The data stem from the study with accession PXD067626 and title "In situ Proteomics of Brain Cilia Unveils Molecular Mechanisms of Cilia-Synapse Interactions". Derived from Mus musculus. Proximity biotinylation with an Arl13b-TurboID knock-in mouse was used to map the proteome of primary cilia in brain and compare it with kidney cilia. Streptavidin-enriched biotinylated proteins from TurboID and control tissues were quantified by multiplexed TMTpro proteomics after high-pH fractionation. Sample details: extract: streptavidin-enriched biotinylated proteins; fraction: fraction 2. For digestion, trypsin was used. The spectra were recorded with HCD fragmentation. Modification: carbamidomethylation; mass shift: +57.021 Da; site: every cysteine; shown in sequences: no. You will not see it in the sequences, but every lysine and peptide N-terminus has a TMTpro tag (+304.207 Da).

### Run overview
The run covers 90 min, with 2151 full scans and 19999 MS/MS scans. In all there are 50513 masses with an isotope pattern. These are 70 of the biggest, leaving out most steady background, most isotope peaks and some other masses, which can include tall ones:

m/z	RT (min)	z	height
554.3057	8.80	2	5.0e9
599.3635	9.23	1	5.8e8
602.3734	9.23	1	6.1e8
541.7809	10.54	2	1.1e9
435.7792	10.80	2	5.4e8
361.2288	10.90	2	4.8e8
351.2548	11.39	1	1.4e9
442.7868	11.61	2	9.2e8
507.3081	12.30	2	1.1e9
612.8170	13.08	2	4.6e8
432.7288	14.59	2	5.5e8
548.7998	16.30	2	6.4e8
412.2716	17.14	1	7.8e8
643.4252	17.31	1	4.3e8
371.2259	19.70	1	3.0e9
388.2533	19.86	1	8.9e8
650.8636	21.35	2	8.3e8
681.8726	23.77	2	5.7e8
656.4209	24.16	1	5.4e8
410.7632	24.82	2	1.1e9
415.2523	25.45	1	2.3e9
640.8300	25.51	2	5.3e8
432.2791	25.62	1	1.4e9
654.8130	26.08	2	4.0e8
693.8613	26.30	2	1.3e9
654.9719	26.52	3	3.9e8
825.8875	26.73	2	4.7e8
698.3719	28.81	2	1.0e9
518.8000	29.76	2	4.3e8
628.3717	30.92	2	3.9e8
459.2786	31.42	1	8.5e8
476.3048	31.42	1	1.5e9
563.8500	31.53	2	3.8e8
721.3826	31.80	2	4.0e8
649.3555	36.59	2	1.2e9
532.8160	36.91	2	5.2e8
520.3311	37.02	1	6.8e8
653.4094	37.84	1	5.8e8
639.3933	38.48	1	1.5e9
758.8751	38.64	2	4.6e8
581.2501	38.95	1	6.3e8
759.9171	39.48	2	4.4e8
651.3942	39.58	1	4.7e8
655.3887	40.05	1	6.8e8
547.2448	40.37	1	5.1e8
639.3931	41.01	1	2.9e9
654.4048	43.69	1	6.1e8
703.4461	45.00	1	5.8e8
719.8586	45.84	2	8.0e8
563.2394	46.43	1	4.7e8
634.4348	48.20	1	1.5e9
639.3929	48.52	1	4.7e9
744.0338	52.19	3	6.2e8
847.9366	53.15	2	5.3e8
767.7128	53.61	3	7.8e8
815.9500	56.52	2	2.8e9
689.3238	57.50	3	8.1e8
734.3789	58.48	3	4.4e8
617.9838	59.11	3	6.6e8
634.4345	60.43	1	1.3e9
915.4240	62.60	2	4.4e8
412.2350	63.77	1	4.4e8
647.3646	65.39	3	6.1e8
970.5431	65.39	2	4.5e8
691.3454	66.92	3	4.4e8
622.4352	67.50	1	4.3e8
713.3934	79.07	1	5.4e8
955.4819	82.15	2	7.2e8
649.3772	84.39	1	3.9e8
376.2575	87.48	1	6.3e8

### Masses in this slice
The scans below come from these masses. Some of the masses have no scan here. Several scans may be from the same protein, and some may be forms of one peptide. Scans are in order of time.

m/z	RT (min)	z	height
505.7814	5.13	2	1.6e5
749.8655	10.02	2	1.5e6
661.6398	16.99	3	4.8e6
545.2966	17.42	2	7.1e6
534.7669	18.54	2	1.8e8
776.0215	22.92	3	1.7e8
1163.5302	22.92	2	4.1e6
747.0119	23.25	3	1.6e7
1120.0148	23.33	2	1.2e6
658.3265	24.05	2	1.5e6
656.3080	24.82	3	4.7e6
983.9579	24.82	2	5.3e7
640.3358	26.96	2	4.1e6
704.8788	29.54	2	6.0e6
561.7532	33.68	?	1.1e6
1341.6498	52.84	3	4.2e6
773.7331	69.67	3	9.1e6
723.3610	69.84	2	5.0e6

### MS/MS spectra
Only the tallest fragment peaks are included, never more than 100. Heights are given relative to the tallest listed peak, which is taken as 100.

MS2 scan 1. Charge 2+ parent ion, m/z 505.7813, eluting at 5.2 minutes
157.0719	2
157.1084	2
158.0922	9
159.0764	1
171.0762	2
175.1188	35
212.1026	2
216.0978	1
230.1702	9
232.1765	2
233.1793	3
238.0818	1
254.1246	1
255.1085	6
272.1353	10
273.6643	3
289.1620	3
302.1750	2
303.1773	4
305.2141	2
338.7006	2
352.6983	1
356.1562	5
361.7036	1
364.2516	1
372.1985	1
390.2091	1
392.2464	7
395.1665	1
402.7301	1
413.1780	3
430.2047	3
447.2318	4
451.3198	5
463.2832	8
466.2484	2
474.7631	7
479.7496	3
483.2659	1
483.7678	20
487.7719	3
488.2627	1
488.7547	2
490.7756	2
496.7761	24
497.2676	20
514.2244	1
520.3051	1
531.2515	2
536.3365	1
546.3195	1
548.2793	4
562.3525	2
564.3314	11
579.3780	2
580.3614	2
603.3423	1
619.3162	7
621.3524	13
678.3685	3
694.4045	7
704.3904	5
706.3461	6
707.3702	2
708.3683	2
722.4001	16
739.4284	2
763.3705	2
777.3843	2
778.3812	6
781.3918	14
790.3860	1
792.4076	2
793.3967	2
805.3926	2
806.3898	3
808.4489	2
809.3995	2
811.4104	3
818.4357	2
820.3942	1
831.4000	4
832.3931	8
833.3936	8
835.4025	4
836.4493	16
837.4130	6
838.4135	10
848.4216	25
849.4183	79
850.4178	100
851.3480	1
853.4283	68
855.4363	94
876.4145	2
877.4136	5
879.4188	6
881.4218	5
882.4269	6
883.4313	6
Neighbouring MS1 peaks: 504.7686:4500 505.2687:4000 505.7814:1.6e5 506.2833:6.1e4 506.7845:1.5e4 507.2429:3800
Peak labels: 175.1188 (y1+ +R), 289.1620 (y2+ +N), 390.2091 (y3+ +T), 447.2318 (y4+ +G), 548.2793 (y5+ +T), 619.3162 (y6+ +A), 392.2464 (b1+ +S), 463.2832 (b2+ +A), 564.3314 (b3+ +T), 621.3524 (b4+ +G), 722.4001 (b5+ +T), 836.4493 (b6+ +N), 157.1084 (y1-H2O+), 158.0922 (y1-NH3+), 272.1353 (y2-NH3+), 372.1985 (y3-H2O+), 430.2047 (y4-NH3+), 531.2515 (y5-NH3+), 546.3195 (b3-H2O+), 603.3423 (b4-H2O+), 704.3904 (b5-H2O+), 818.4357 (b6-H2O+), 364.2516 (a1+), 536.3365 (a3+), 694.4045 (a5+), 808.4489 (a6+), 496.7761 (prec-H2O++), 497.2676 (prec-NH3++), 305.2141 (tag ion)
Best hit: SATGTNR
Chance of being right: 0.99

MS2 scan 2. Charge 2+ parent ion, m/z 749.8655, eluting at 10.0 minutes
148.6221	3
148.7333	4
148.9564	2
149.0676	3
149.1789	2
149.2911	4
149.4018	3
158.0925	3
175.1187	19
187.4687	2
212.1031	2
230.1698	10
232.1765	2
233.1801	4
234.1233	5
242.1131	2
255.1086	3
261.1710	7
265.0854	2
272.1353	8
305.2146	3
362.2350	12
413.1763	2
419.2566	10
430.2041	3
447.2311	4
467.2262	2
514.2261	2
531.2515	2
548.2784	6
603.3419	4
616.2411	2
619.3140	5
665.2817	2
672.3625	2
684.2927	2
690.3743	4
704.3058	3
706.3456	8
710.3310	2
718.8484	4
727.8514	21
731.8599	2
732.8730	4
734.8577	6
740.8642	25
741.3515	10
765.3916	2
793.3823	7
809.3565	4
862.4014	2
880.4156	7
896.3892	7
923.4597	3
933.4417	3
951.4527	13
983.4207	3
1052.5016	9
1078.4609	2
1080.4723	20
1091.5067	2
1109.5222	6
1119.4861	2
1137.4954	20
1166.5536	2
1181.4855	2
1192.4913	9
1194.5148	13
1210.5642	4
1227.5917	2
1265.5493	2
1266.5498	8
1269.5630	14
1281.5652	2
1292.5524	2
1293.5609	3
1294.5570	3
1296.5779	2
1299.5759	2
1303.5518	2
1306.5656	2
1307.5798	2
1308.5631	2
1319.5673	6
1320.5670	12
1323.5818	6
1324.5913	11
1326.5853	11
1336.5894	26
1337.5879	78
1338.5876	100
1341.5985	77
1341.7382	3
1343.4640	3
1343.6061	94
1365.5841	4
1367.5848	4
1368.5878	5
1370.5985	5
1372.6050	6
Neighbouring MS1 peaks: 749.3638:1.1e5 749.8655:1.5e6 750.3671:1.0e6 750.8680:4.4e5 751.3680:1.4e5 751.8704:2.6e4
Against scan 1, the neutral mass is about 488.17 Da heavier. Shared peaks include scan 1's y1+, y4+, y5+ and y6+. Moved by the same mass: that scan's b1+ to 880.4156 (b6+ here), b2+ to 951.4527 (b7+ here), b3+ to 1052.5016 (b8+ here), b4+ to 1109.5222 (b9+ here), b5+ to 1210.5642 (b10+ here).
Peak labels: 175.1187 (y1+ +R), 447.2311 (y4+ +GTN), 548.2784 (y5+ +T), 619.3140 (y6+ +A), 706.3456 (y7+ +S), 1137.4954 (y11+), 362.2350 (b1+ +G), 793.3823 (b5+), 880.4156 (b6+ +S), 951.4527 (b7+ +A), 1052.5016 (b8+ +T), 1109.5222 (b9+ +G), 1210.5642 (b10+ +T), 158.0925 (y1-NH3+), 272.1353 (y2-NH3+), 430.2041 (y4-NH3+), 531.2515 (y5-NH3+), 1119.4861 (y11-H2O+), 862.4014 (b6-H2O+), 933.4417 (b7-H2O+), 1091.5067 (b9-H2O+), 1307.5798 (b11-NH3+), 765.3916 (a5+), 923.4597 (a7+), 740.8642 (prec-H2O++), 741.3515 (prec-NH3++), 305.2146 (tag ion)
Best hit: GPSSCSATGTNR
Chance of being right: 0.99

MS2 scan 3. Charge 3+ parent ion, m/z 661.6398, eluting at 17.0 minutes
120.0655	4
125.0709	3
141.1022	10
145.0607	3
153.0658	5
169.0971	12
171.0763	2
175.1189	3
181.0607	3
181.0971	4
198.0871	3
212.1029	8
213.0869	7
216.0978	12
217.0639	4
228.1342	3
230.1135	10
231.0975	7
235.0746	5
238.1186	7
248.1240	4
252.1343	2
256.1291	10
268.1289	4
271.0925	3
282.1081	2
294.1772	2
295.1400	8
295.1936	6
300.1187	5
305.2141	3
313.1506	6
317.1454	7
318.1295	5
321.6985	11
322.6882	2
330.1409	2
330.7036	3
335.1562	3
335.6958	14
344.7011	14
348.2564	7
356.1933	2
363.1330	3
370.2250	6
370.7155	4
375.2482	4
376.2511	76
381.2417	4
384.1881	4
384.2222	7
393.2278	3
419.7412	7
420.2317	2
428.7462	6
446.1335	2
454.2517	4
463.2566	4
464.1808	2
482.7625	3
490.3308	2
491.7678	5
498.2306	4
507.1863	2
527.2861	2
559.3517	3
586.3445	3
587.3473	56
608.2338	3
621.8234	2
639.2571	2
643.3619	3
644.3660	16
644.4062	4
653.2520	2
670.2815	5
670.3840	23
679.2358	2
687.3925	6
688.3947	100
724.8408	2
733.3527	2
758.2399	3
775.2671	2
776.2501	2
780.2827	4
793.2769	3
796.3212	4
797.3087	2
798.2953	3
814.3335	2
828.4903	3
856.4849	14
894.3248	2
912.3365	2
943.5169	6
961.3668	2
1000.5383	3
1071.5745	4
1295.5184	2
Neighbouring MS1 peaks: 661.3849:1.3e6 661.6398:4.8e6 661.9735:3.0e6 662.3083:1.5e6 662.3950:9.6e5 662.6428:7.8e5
Peak labels: 120.0655 (y1+ +T), 248.1240 (y2+ +Q), 335.1562 (y3+ +S), 798.2953 (y8+), 912.3365 (y9+ +N), 1295.5184 (y14+), 376.2511 (b1+ +A), 587.3473 (b3+ +PN), 688.3947 (b4+ +T), 856.4849 (b6+ +PA), 943.5169 (b7+ +S), 1000.5383 (b8+ +G), 1071.5745 (b9+ +A), 230.1135 (y2-H2O+), 231.0975 (y2-NH3+), 317.1454 (y3-H2O+), 318.1295 (y3-NH3+), 464.1808 (y4-H2O+), 608.2338 (y6-H2O+), 780.2827 (y8-H2O+), 894.3248 (y9-H2O+), 670.3840 (b4-H2O+), 348.2564 (a1+), 559.3517 (a3+), 828.4903 (a6+), 141.1022 (int(PA-CO)), 145.0607 (int(SG)), 169.0971 (int(PA)), 198.0871 (int(NT-H2O)), 212.1029 (int(PN)), 216.0978 (int(NT)), 217.0639 (int(SM(ox)-H2O)), 235.0746 (int(SM(ox))), 238.1186 (int(PAS-H2O)), 256.1291 (int(PAS)), 295.1400 (int(PNT-H2O)), 313.1506 (int(PNT)), 330.1409 (int(SGAN)), 363.1330 (int(M(ox)SQ)), 384.1881 (int(NTPA)), 498.2306 (int(PASGAN)), 305.2141 (tag ion)
Best hit: APNTPASGANGDGSM(ox)SQT
Chance of being right: 0.99

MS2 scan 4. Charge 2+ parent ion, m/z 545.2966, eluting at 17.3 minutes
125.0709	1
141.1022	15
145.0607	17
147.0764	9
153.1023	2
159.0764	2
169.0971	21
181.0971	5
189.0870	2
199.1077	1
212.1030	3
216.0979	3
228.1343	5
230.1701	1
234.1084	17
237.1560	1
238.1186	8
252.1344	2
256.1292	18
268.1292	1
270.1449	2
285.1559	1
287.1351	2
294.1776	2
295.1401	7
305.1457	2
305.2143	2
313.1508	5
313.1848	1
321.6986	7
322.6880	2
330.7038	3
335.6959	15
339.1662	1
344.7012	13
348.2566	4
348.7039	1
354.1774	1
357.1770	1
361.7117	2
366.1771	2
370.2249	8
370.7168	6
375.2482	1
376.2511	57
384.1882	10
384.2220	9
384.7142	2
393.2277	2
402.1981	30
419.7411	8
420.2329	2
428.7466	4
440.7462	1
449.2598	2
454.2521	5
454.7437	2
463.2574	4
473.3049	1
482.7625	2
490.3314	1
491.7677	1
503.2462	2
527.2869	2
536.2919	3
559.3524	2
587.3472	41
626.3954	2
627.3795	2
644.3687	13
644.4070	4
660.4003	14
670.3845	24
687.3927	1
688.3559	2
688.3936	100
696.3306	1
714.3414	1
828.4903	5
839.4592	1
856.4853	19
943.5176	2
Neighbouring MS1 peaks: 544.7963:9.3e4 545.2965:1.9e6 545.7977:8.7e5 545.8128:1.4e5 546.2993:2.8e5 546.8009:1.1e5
Against scan 3, the neutral mass is about 893.32 Da lighter. Shared peaks include that scan's b1+, b3+, b4+, b6+ and b7+. Moved by the same mass: that scan's y14+ to 402.1981 (y5+ here).
Peak labels: 147.0764 (y2+ +GA), 234.1084 (y3+ +S), 305.1457 (y4+ +A), 402.1981 (y5+ +P), 503.2462 (y6+ +T), 714.3414 (y8+ +PN), 376.2511 (b1+ +A), 473.3049 (b2+ +P), 587.3472 (b3+ +N), 688.3936 (b4+ +T), 856.4853 (b6+ +PA), 943.5176 (b7+ +S), 216.0979 (y3-H2O+), 287.1351 (y4-H2O+), 384.1882 (y5-H2O+), 696.3306 (y8-H2O+), 670.3845 (b4-H2O+), 839.4592 (b6-NH3+), 348.2566 (a1+), 559.3524 (a3+), 660.4003 (a4+), 828.4903 (a6+), 536.2919 (prec-H2O++), 141.1022 (int(PA-CO)), 145.0607 (int(SG)), 159.0764 (int(AS)), 169.0971 (int(PA)), 181.0971 (int(TP-H2O)), 199.1077 (int(TP)), 212.1030 (int(PN)), 238.1186 (int(PAS-H2O)), 252.1344 (int(TPA-H2O)), 256.1292 (int(PAS)), 270.1449 (int(TPA)), 295.1401 (int(PNT-H2O)), 313.1508 (int(PNT)), 357.1770 (int(TPAS)), 305.2143 (tag ion)
Best hit: APNTPASGA
Chance of being right: 0.99

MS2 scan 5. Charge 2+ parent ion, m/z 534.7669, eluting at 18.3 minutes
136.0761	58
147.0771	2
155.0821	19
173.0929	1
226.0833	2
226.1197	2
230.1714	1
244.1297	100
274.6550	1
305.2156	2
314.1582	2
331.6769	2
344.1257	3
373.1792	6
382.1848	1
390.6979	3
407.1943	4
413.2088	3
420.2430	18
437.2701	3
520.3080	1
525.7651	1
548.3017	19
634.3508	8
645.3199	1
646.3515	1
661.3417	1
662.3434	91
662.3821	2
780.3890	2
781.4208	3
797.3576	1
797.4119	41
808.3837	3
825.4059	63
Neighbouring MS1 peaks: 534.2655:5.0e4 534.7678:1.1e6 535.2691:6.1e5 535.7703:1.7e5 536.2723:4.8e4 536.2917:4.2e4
Peak labels: 147.0771 (y2+ +GA), 244.1297 (y3+ +P), 407.1943 (y4+ +Y), 420.2430 (b1+ +D), 548.3017 (b2+ +Q), 662.3434 (b3+ +N), 825.4059 (b4+ +Y), 226.1197 (y3-H2O+), 645.3199 (b3-NH3+), 808.3837 (b4-NH3+), 520.3080 (a2+), 634.3508 (a3+), 797.4119 (a4+), 525.7651 (prec-H2O++), 155.0821 (int(PG)), 136.0761 (imm. Y), 305.2156 (tag ion)
Best hit: DQNYPGA
Chance of being right: 0.99

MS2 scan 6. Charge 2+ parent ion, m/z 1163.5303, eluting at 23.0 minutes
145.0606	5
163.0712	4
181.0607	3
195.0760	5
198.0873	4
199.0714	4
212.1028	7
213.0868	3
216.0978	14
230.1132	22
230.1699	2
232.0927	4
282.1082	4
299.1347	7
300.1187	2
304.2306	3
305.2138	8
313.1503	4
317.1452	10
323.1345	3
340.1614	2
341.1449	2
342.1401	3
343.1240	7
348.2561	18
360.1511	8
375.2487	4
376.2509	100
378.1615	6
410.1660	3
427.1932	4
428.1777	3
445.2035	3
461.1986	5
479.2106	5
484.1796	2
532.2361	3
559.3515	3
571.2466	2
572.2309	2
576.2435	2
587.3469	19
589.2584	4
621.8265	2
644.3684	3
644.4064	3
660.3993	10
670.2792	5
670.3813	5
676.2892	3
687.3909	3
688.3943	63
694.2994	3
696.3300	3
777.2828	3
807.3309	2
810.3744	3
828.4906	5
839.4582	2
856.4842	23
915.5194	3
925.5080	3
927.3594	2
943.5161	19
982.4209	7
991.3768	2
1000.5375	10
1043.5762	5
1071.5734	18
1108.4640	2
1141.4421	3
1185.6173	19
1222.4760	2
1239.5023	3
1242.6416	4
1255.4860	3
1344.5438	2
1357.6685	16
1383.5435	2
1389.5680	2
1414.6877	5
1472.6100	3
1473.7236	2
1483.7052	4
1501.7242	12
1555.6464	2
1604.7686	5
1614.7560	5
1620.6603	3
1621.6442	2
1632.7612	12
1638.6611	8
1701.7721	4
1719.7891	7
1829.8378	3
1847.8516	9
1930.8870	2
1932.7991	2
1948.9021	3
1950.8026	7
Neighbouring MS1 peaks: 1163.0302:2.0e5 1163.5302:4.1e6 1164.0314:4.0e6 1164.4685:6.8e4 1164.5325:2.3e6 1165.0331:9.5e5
Against scan 4, the neutral mass is about 1236.47 Da heavier. The peaks in common include scan 4's b1+, b3+, b4+, b6+ and b7+. Moved by the same mass: that scan's y2+ to 1383.5435 (y15+ here), y5+ to 1638.6611 (y18+ here), y8+ to 1950.8026 (y21+ here).
Peak labels: 163.0712 (y2+ +GS), 378.1615 (y4+ +QS), 479.2106 (y5+ +T), 694.2994 (y7+ +SQ), 1141.4421 (y12+), 1255.4860 (y13+ +N), 1383.5435 (y15+ +GA), 1638.6611 (y18+ +PAS), 1950.8026 (y21+ +PNT), 376.2509 (b1+ +A), 587.3469 (b3+ +PN), 688.3943 (b4+ +T), 856.4842 (b6+ +PA), 943.5161 (b7+ +S), 1000.5375 (b8+ +G), 1071.5734 (b9+ +A), 1185.6173 (b10+ +N), 1242.6416 (b11+ +G), 1357.6685 (b12+ +D), 1414.6877 (b13+ +G), 1501.7242 (b14+ +S), 1632.7612 (b15+ +M), 1719.7891 (b16+ +S), 1847.8516 (b17+ +Q), 1948.9021 (b18+ +T), 145.0606 (y2-H2O+), 232.0927 (y3-H2O+), 360.1511 (y4-H2O+), 461.1986 (y5-H2O+), 589.2584 (y6-H2O+), 676.2892 (y7-H2O+), 807.3309 (y8-H2O+), 1620.6603 (y18-H2O+), 1621.6442 (y18-NH3+), 1932.7991 (y21-H2O+), 670.3813 (b4-H2O+), 839.4582 (b6-NH3+), 925.5080 (b7-H2O+), 1483.7052 (b14-H2O+), 1614.7560 (b15-H2O+), 1701.7721 (b16-H2O+), 1829.8378 (b17-H2O+), 1930.8870 (b18-H2O+), 348.2561 (a1+), 559.3515 (a3+), 660.3993 (a4+), 828.4906 (a6+), 915.5194 (a7+), 1043.5762 (a9+), 1473.7236 (a14+), 1604.7686 (a15+), 198.0873 (int(NT-H2O)), 212.1028 (int(PN)), 216.0978 (int(NT)), 230.1132 (int(QT)), 299.1347 (int(SQT-H2O)), 313.1503 (int(PNT)), 317.1452 (int(SQT)), 445.2035 (int(SQTQ)), 305.2138 (tag ion)
Best hit: APNTPASGANGDGSMSQTQSGS
Chance of being right: 0.99

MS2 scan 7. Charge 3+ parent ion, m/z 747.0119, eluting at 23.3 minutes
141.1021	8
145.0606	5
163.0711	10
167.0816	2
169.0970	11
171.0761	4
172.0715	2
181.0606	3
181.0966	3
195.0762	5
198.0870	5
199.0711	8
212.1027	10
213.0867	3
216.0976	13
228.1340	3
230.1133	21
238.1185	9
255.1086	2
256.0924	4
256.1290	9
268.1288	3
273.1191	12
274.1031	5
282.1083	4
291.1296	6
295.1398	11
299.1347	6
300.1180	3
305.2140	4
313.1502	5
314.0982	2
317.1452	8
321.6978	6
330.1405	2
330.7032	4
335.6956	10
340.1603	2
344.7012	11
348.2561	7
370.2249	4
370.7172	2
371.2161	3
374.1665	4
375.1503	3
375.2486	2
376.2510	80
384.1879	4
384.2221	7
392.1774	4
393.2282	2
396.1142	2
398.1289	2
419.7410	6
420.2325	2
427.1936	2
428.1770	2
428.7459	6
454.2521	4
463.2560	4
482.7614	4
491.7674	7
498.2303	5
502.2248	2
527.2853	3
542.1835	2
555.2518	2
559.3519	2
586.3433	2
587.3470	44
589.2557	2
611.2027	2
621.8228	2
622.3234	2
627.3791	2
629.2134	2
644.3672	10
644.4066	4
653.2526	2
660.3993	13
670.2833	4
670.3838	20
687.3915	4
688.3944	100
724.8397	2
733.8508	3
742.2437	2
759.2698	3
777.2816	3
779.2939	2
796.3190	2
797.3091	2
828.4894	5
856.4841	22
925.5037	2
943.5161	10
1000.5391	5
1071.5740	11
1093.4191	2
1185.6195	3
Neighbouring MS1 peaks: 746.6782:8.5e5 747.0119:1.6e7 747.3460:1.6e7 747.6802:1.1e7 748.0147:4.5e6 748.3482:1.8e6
Against scan 6, this peptide measures about 87.03 Da lighter. The peaks in common include that scan's b1+, b3+, b4+, b6+, b7+, b8+, b9+ and b10+. Moved by the same mass: scan 6's y4+ to 291.1296 (y3+ here), y5+ to 392.1774 (y4+ here).
Peak labels: 163.0711 (y2+ +SG), 291.1296 (y3+ +Q), 392.1774 (y4+ +T), 376.2510 (b1+ +A), 587.3470 (b3+ +PN), 688.3944 (b4+ +T), 856.4841 (b6+ +PA), 943.5161 (b7+ +S), 1000.5391 (b8+ +G), 1071.5740 (b9+ +A), 1185.6195 (b10+ +N), 145.0606 (y2-H2O+), 273.1191 (y3-H2O+), 274.1031 (y3-NH3+), 374.1665 (y4-H2O+), 375.1503 (y4-NH3+), 502.2248 (y5-H2O+), 589.2557 (y6-H2O+), 670.3838 (b4-H2O+), 925.5037 (b7-H2O+), 348.2561 (a1+), 559.3519 (a3+), 660.3993 (a4+), 828.4894 (a6+), 141.1021 (int(PA-CO)), 169.0970 (int(PA)), 172.0715 (int(NG)), 198.0870 (int(NT-H2O)), 212.1027 (int(PN)), 216.0976 (int(NT)), 230.1133 (int(QT)), 238.1185 (int(PAS-H2O)), 256.1290 (int(PAS)), 295.1398 (int(PNT-H2O)), 299.1347 (int(SQT-H2O)), 313.1502 (int(PNT)), 317.1452 (int(SQT)), 330.1405 (int(SGAN)), 384.1879 (int(NTPA)), 498.2303 (int(PASGAN)), 305.2140 (tag ion)
Best hit: APNTPASGANGDGSMSQTQSG
Chance of being right: 0.99

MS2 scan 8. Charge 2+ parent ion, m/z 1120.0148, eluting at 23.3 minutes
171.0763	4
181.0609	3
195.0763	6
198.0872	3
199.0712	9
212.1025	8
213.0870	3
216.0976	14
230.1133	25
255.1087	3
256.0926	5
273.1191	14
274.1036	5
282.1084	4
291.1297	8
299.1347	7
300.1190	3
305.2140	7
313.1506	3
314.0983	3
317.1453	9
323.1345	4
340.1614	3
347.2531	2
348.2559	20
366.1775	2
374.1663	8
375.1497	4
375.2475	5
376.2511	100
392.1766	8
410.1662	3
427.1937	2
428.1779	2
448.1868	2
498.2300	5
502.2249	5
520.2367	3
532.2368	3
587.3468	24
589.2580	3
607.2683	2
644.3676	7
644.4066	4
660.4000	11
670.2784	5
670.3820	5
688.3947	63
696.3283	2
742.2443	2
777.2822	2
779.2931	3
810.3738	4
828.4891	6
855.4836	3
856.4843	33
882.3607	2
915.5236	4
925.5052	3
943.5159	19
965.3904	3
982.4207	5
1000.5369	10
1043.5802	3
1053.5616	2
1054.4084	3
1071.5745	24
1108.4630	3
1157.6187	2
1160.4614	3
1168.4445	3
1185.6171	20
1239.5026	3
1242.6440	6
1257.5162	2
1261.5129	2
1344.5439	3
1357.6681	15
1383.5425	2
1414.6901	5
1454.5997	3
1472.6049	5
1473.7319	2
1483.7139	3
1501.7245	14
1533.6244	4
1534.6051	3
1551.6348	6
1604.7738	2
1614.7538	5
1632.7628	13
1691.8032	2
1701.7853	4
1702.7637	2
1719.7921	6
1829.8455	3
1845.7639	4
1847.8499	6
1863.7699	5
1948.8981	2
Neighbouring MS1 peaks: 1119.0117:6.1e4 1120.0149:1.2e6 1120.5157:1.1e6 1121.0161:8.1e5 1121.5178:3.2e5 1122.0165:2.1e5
Same neutral mass as scan 7, in a different charge state and at about the same time. The peaks in common include scan 7's b4+, b6+, b7+, b8+, b9+, b10+, y3+ and y4+.
Peak labels: 291.1297 (y3+ +QSG), 392.1766 (y4+ +T), 520.2367 (y5+ +Q), 607.2683 (y6+ +S), 882.3607 (y9+ +GSM), 1054.4084 (y11+ +GD), 1168.4445 (y12+ +N), 1383.5425 (y15+ +SGA), 1551.6348 (y17+ +PA), 1863.7699 (y20+ +PNT), 376.2511 (b1+ +A), 587.3468 (b3+ +PN), 688.3947 (b4+ +T), 856.4843 (b6+ +PA), 943.5159 (b7+ +S), 1000.5369 (b8+ +G), 1071.5745 (b9+ +A), 1185.6171 (b10+ +N), 1242.6440 (b11+ +G), 1357.6681 (b12+ +D), 1414.6901 (b13+ +G), 1501.7245 (b14+ +S), 1632.7628 (b15+ +M), 1719.7921 (b16+ +S), 1847.8499 (b17+ +Q), 1948.8981 (b18+ +T), 273.1191 (y3-H2O+), 274.1036 (y3-NH3+), 374.1663 (y4-H2O+), 375.1497 (y4-NH3+), 502.2249 (y5-H2O+), 589.2580 (y6-H2O+), 1533.6244 (y17-H2O+), 1534.6051 (y17-NH3+), 1845.7639 (y20-H2O+), 670.3820 (b4-H2O+), 925.5052 (b7-H2O+), 1053.5616 (b9-H2O+), 1483.7139 (b14-H2O+), 1614.7538 (b15-H2O+), 1701.7853 (b16-H2O+), 1702.7637 (b16-NH3+), 1829.8455 (b17-H2O+), 348.2559 (a1+), 660.4000 (a4+), 828.4891 (a6+), 915.5236 (a7+), 1043.5802 (a9+), 1157.6187 (a10+), 1473.7319 (a14+), 1604.7738 (a15+), 1691.8032 (a16+), 198.0872 (int(NT-H2O)), 212.1025 (int(PN)), 216.0976 (int(NT)), 230.1133 (int(QT)), 299.1347 (int(SQT-H2O)), 313.1506 (int(PNT)), 317.1453 (int(SQT)), 448.1868 (int(MSQT)), 498.2300 (int(PASGAN)), 305.2140 (tag ion)
Best hit: APNTPASGANGDGSMSQTQSG
Chance of being right: 0.99

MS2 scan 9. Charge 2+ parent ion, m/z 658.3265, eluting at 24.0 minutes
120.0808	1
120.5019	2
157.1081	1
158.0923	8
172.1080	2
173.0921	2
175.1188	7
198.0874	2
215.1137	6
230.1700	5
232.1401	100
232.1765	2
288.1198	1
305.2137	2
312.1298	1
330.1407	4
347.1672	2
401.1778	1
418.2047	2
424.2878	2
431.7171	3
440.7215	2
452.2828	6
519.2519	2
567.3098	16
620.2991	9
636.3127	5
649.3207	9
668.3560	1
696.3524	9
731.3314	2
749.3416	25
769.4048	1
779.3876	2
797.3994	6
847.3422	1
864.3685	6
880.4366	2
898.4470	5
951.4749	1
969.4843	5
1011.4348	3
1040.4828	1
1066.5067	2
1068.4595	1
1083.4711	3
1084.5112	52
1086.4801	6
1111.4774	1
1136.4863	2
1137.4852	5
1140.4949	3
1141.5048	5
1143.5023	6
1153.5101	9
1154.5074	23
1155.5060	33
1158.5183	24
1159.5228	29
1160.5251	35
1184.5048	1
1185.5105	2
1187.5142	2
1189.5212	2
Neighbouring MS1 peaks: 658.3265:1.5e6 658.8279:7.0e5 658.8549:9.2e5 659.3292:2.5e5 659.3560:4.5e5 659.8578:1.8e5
Peak labels: 175.1188 (y1+ +R), 232.1401 (y2+ +G), 347.1672 (y3+ +D), 418.2047 (y4+ +A), 519.2519 (y5+ +T), 620.2991 (y6+ +T), 749.3416 (y7+ +E), 864.3685 (y8+ +D), 452.2828 (b1+ +F), 567.3098 (b2+ +D), 696.3524 (b3+ +E), 797.3994 (b4+ +T), 898.4470 (b5+ +T), 969.4843 (b6+ +A), 1084.5112 (b7+ +D), 157.1081 (y1-H2O+), 158.0923 (y1-NH3+), 215.1137 (y2-NH3+), 330.1407 (y3-NH3+), 401.1778 (y4-NH3+), 731.3314 (y7-H2O+), 847.3422 (y8-NH3+), 779.3876 (b4-H2O+), 880.4366 (b5-H2O+), 951.4749 (b6-H2O+), 1066.5067 (b7-H2O+), 424.2878 (a1+), 668.3560 (a3+), 769.4048 (a4+), 649.3207 (prec-H2O++), 173.0921 (int(TA)), 288.1198 (int(TAD)), 120.0808 (imm. F), 305.2137 (tag ion)
Best hit: FDETTADGR
Chance of being right: 0.99

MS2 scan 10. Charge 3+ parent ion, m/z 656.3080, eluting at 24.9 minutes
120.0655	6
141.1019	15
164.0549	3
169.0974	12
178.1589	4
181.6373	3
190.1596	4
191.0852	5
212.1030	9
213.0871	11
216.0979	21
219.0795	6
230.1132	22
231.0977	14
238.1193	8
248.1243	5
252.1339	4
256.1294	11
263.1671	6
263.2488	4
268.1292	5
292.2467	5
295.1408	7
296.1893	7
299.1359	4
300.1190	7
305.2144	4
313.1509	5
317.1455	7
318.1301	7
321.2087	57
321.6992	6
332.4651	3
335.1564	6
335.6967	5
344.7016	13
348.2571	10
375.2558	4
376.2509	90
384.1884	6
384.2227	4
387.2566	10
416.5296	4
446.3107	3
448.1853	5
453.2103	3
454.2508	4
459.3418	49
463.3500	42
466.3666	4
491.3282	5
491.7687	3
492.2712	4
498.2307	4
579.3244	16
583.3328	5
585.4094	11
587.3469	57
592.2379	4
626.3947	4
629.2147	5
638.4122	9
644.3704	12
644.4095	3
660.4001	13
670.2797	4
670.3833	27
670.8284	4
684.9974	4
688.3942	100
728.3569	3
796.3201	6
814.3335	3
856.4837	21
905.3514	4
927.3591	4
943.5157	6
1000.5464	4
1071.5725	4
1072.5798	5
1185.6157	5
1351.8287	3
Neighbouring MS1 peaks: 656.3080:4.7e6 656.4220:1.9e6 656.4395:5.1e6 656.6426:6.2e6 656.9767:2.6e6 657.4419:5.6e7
Compared with scan 3, the neutral mass is about 16.00 Da lighter. Recurring here: that scan's b4+, b6+, b7+, b8+, b9+, y1+, y2+ and y3+.
Peak labels: 120.0655 (y1+ +T), 248.1243 (y2+ +Q), 335.1564 (y3+ +S), 376.2509 (b1+ +A), 587.3469 (b3+ +PN), 688.3942 (b4+ +T), 856.4837 (b6+ +PA), 943.5157 (b7+ +S), 1000.5464 (b8+ +G), 1071.5725 (b9+ +A), 1185.6157 (b10+ +N), 230.1132 (y2-H2O+), 231.0977 (y2-NH3+), 317.1455 (y3-H2O+), 318.1301 (y3-NH3+), 448.1853 (y4-H2O+), 592.2379 (y6-H2O+), 670.3833 (b4-H2O+), 348.2571 (a1+), 660.4001 (a4+), 141.1019 (int(PA-CO)), 169.0974 (int(PA)), 191.0852 (int(SM-CO)), 212.1030 (int(PN)), 216.0979 (int(NT)), 219.0795 (int(SM)), 238.1193 (int(PAS-H2O)), 256.1294 (int(PAS)), 295.1408 (int(PNT-H2O)), 313.1509 (int(PNT)), 384.1884 (int(NTPA)), 498.2307 (int(PASGAN)), 305.2144 (tag ion), 1072.5798 (b9+ isotope)
Best hit: APNTPASGANGDGSMSQT
Chance of being right: 0.99

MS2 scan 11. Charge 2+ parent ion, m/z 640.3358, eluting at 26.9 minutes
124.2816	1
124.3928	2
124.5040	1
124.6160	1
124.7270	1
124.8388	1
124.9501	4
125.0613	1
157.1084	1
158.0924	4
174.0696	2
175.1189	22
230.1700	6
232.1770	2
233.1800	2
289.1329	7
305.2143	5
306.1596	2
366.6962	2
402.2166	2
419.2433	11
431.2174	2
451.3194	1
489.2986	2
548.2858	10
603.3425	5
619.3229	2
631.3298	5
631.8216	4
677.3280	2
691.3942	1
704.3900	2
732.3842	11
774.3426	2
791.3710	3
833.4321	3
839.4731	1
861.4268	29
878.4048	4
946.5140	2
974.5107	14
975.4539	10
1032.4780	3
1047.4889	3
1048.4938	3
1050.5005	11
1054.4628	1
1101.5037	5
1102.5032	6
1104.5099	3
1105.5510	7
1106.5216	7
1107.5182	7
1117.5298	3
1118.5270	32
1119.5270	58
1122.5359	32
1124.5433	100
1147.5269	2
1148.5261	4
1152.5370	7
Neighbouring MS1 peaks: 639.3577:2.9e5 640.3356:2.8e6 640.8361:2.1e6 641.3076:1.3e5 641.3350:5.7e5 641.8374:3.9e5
Peak labels: 175.1189 (y1+ +R), 306.1596 (y2+ +M), 419.2433 (y3+ +I), 548.2858 (y4+ +E), 677.3280 (y5+ +E), 791.3710 (y6+ +N), 878.4048 (y7+ +S), 489.2986 (b2+ +PS), 603.3425 (b3+ +N), 732.3842 (b4+ +E), 861.4268 (b5+ +E), 974.5107 (b6+ +I), 1105.5510 (b7+ +M), 157.1084 (y1-H2O+), 158.0924 (y1-NH3+), 289.1329 (y2-NH3+), 402.2166 (y3-NH3+), 774.3426 (y6-NH3+), 704.3900 (a4+), 833.4321 (a5+), 946.5140 (a6+), 631.3298 (prec-H2O++), 631.8216 (prec-NH3++), 305.2143 (tag ion)
Best hit: PSNEEIMR
Chance of being right: 0.99

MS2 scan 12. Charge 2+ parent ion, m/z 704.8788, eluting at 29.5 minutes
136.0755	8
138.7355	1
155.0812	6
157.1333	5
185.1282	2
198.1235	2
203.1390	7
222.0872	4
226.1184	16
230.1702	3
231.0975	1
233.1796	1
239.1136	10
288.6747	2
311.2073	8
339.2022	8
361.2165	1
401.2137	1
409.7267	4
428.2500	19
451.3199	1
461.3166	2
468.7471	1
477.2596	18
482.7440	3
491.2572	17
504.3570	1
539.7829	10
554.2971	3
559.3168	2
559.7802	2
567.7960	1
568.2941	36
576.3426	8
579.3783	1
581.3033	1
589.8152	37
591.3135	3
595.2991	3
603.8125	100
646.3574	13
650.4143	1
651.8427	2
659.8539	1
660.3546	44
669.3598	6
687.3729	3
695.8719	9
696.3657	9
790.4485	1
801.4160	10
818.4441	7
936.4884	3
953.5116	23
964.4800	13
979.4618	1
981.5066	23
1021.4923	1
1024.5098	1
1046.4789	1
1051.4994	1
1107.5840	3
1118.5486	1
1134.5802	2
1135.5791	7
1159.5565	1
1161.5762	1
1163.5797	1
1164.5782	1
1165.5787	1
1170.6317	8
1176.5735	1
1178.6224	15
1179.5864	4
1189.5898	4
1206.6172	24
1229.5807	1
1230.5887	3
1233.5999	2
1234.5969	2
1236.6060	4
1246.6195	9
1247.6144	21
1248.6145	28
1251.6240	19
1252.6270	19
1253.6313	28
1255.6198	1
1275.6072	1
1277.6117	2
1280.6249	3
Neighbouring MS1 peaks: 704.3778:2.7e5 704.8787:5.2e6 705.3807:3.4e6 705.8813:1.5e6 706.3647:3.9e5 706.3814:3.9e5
Peak labels: 203.1390 (y2+ +IA), 428.2500 (y5+ +PGA), 591.3135 (y6+ +Y), 461.3166 (b1+ +R), 576.3426 (b2+ +D), 818.4441 (b4+ +QN), 981.5066 (b5+ +Y), 491.2572 (b5++), 539.7829 (b6++ +P), 1135.5791 (b7+ +G), 568.2941 (b7++), 1206.6172 (b8+ +A), 603.8125 (b8++), 660.3546 (b9++ +I), 185.1282 (y2-H2O+), 559.3168 (b2-NH3+), 687.3729 (b3-NH3+), 801.4160 (b4-NH3+), 964.4800 (b5-NH3+), 482.7440 (b5-NH3++), 1118.5486 (b7-NH3+), 559.7802 (b7-NH3++), 1189.5898 (b8-NH3+), 595.2991 (b8-NH3++), 651.8427 (b9-NH3++), 790.4485 (a4+), 953.5116 (a5+), 1107.5840 (a7+), 1178.6224 (a8+), 695.8719 (prec-H2O++), 696.3657 (prec-NH3++), 155.0812 (int(PG)), 226.1184 (int(PGA)), 339.2022 (int(PGAI)), 136.0755 (imm. Y)
Best hit: RDQNYPGAIA
Chance of being right: 0.99

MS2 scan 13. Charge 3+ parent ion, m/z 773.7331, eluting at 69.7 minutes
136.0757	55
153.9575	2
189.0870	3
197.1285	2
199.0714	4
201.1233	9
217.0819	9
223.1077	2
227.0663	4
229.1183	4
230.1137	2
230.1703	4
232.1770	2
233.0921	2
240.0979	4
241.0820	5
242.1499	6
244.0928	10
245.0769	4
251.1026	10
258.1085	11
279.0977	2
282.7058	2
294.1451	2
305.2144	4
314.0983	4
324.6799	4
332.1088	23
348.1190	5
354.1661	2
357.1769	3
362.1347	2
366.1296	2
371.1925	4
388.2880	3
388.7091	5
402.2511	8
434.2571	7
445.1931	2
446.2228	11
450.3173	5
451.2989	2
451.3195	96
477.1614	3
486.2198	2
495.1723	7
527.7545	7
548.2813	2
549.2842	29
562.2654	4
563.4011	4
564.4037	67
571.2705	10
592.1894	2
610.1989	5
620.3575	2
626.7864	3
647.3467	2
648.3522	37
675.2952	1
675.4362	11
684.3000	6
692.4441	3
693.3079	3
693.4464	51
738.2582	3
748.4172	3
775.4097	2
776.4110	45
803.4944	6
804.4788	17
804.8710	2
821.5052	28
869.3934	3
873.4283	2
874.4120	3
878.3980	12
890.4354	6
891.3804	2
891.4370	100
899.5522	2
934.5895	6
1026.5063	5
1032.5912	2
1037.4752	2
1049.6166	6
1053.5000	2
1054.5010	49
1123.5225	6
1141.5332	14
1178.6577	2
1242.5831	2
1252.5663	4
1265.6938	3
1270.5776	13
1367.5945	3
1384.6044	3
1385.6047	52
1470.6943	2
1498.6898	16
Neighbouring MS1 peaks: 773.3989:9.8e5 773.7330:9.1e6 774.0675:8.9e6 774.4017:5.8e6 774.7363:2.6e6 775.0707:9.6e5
Peak labels: 451.3195 (y1+ +K), 564.4037 (y2+ +I), 282.7058 (y2++), 693.4464 (y3+ +E), 821.5052 (y4+ +Q), 934.5895 (y5+ +L), 1049.6166 (y6+ +D), 1178.6577 (y7+ +E), 1265.6938 (y8+ +S), 434.2571 (b1+ +E), 549.2842 (b2+ +D), 648.3522 (b3+ +V), 776.4110 (b4+ +Q), 891.4370 (b5+ +D), 1054.5010 (b6+ +Y), 1141.5332 (b7+ +S), 1270.5776 (b8+ +E), 1385.6047 (b9+ +D), 1498.6898 (b10+ +L), 675.4362 (y3-H2O+), 803.4944 (y4-H2O+), 804.4788 (y4-NH3+), 402.2511 (y4-H2O++), 1032.5912 (y6-NH3+), 873.4283 (b5-H2O+), 874.4120 (b5-NH3+), 1037.4752 (b6-NH3+), 1123.5225 (b7-H2O+), 1252.5663 (b8-H2O+), 1367.5945 (b9-H2O+), 620.3575 (a3+), 748.4172 (a4+), 1026.5063 (a6+), 1242.5831 (a8+), 1470.6943 (a10+), 189.0870 (int(SE-CO)), 199.0714 (int(SE-H2O)), 201.1233 (int(DL-CO)), 217.0819 (int(SE)), 223.1077 (int(YS-CO)), 227.0663 (int(ED-H2O)), 229.1183 (int(DL)), 230.1137 (int(QE-CO)), 233.0921 (int(YS-H2O)), 240.0979 (int(QE-H2O)), 242.1499 (int(LQ)), 244.0928 (int(QD)), 245.0769 (int(ED)), 251.1026 (int(YS)), 258.1085 (int(QE)), 279.0977 (int(DY)), 314.0983 (int(SED-H2O)), 332.1088 (int(SED)), 348.1190 (int(DYS-H2O)), 357.1769 (int(DLQ)), 366.1296 (int(DYS)), 371.1925 (int(LQE)), 445.1931 (int(SEDL)), 486.2198 (int(EDLQ)), 495.1723 (int(DYSE)), 136.0757 (imm. Y), 305.2144 (tag ion)
Best hit: EDVQDYSEDLQEIK
Chance of being right: 0.99

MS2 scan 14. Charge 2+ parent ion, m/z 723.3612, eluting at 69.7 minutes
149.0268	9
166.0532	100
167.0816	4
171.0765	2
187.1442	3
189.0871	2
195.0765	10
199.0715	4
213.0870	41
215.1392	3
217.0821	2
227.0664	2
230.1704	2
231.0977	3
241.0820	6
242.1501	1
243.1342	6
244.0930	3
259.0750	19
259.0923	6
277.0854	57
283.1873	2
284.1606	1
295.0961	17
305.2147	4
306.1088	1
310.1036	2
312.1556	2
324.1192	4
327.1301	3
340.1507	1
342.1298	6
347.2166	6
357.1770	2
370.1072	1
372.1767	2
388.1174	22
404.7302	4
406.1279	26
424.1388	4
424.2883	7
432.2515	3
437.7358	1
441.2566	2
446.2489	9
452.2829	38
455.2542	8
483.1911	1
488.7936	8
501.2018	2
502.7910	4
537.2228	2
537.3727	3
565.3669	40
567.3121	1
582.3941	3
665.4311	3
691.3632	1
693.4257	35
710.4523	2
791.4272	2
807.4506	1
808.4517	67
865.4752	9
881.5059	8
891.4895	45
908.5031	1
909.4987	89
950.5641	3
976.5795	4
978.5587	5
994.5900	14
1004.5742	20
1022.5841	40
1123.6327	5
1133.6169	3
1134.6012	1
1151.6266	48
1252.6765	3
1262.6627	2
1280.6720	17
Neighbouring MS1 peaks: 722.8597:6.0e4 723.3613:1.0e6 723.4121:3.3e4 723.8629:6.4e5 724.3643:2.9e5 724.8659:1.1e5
Peak labels: 166.0532 (y1+ +M(ox)), 295.0961 (y2+ +E), 424.1388 (y3+ +E), 537.2228 (y4+ +I), 452.2829 (b1+ +F), 565.3669 (b2+ +L), 693.4257 (b3+ +Q), 808.4517 (b4+ +D), 909.4987 (b5+ +T), 1022.5841 (b6+ +I), 1151.6266 (b7+ +E), 1280.6720 (b8+ +E), 231.0977 (y2-CH4SO+), 277.0854 (y2-H2O+), 406.1279 (y3-H2O+), 791.4272 (b4-NH3+), 891.4895 (b5-H2O+), 1004.5742 (b6-H2O+), 1133.6169 (b7-H2O+), 1134.6012 (b7-NH3+), 1262.6627 (b8-H2O+), 424.2883 (a1+), 537.3727 (a2+), 665.4311 (a3+), 881.5059 (a5+), 994.5900 (a6+), 1123.6327 (a7+), 1252.6765 (a8+), 691.3632 (prec-CH4SO++), 187.1442 (int(TI-CO)), 189.0871 (int(DT-CO)), 199.0715 (int(DT-H2O)), 215.1392 (int(TI)), 217.0821 (int(DT)), 241.0820 (int(EE-H2O)), 242.1501 (int(LQ)), 243.1342 (int(IE)), 244.0930 (int(QD)), 259.0923 (int(EE)), 357.1770 (int(LQD)), 372.1767 (int(IEE)), 305.2147 (tag ion)
Best hit: FLQDTIEEM(ox)
Chance of being right: 0.99

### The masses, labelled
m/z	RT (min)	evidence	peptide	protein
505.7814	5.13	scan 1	SATGTNR	Protease 1 (P15636) of Achromobacter lyticus, a contaminant
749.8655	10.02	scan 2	GPSSCSATGTNR	Protease 1 (P15636) of Achromobacter lyticus, a contaminant
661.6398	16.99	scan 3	APNTPASGANGDGSM(ox)SQT	Protease 1 (P15636) of Achromobacter lyticus, a contaminant
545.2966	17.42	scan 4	APNTPASGA	Protease 1 (P15636) of Achromobacter lyticus, a contaminant
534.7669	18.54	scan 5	DQNYPGA	Protease 1 (P15636) of Achromobacter lyticus, a contaminant
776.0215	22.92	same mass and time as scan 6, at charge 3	APNTPASGANGDGSMSQTQSGS	Protease 1 (P15636) of Achromobacter lyticus, a contaminant
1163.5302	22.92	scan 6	APNTPASGANGDGSMSQTQSGS	Protease 1 (P15636) of Achromobacter lyticus, a contaminant
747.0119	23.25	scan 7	APNTPASGANGDGSMSQTQSG	Protease 1 (P15636) of Achromobacter lyticus, a contaminant
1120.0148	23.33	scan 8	APNTPASGANGDGSMSQTQSG	Protease 1 (P15636) of Achromobacter lyticus, a contaminant
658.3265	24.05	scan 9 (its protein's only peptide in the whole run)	FDETTADGR	Fabp5 (rests on one peptide)
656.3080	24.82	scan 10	APNTPASGANGDGSMSQT	Protease 1 (P15636) of Achromobacter lyticus, a contaminant
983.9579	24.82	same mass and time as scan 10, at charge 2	APNTPASGANGDGSMSQT	Protease 1 (P15636) of Achromobacter lyticus, a contaminant
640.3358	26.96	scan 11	PSNEEIMR	Letm1
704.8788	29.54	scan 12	RDQNYPGAIA	Protease 1 (P15636) of Achromobacter lyticus, a contaminant
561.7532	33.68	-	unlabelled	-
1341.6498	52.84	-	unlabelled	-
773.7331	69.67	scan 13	EDVQDYSEDLQEIK	Letm1
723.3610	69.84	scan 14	FLQDTIEEM(ox)	Letm1

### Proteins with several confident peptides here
- Scans 1, 2, 3, 4, 5, 6, 7, 8, 10 and 12: 8 peptides of Protease 1 (P15636, Achromobacter lyticus), a common contaminant. These scans cover residues 287-308, 342-351 and 417-428 of its 653 residues.
- Scans 11, 13 and 14: 3 peptides of Mitochondrial proton/calcium exchanger protein (Letm1, Q9Z2I0). These scans cover residues 262-270, 299-306 and 573-586 of its 738 residues.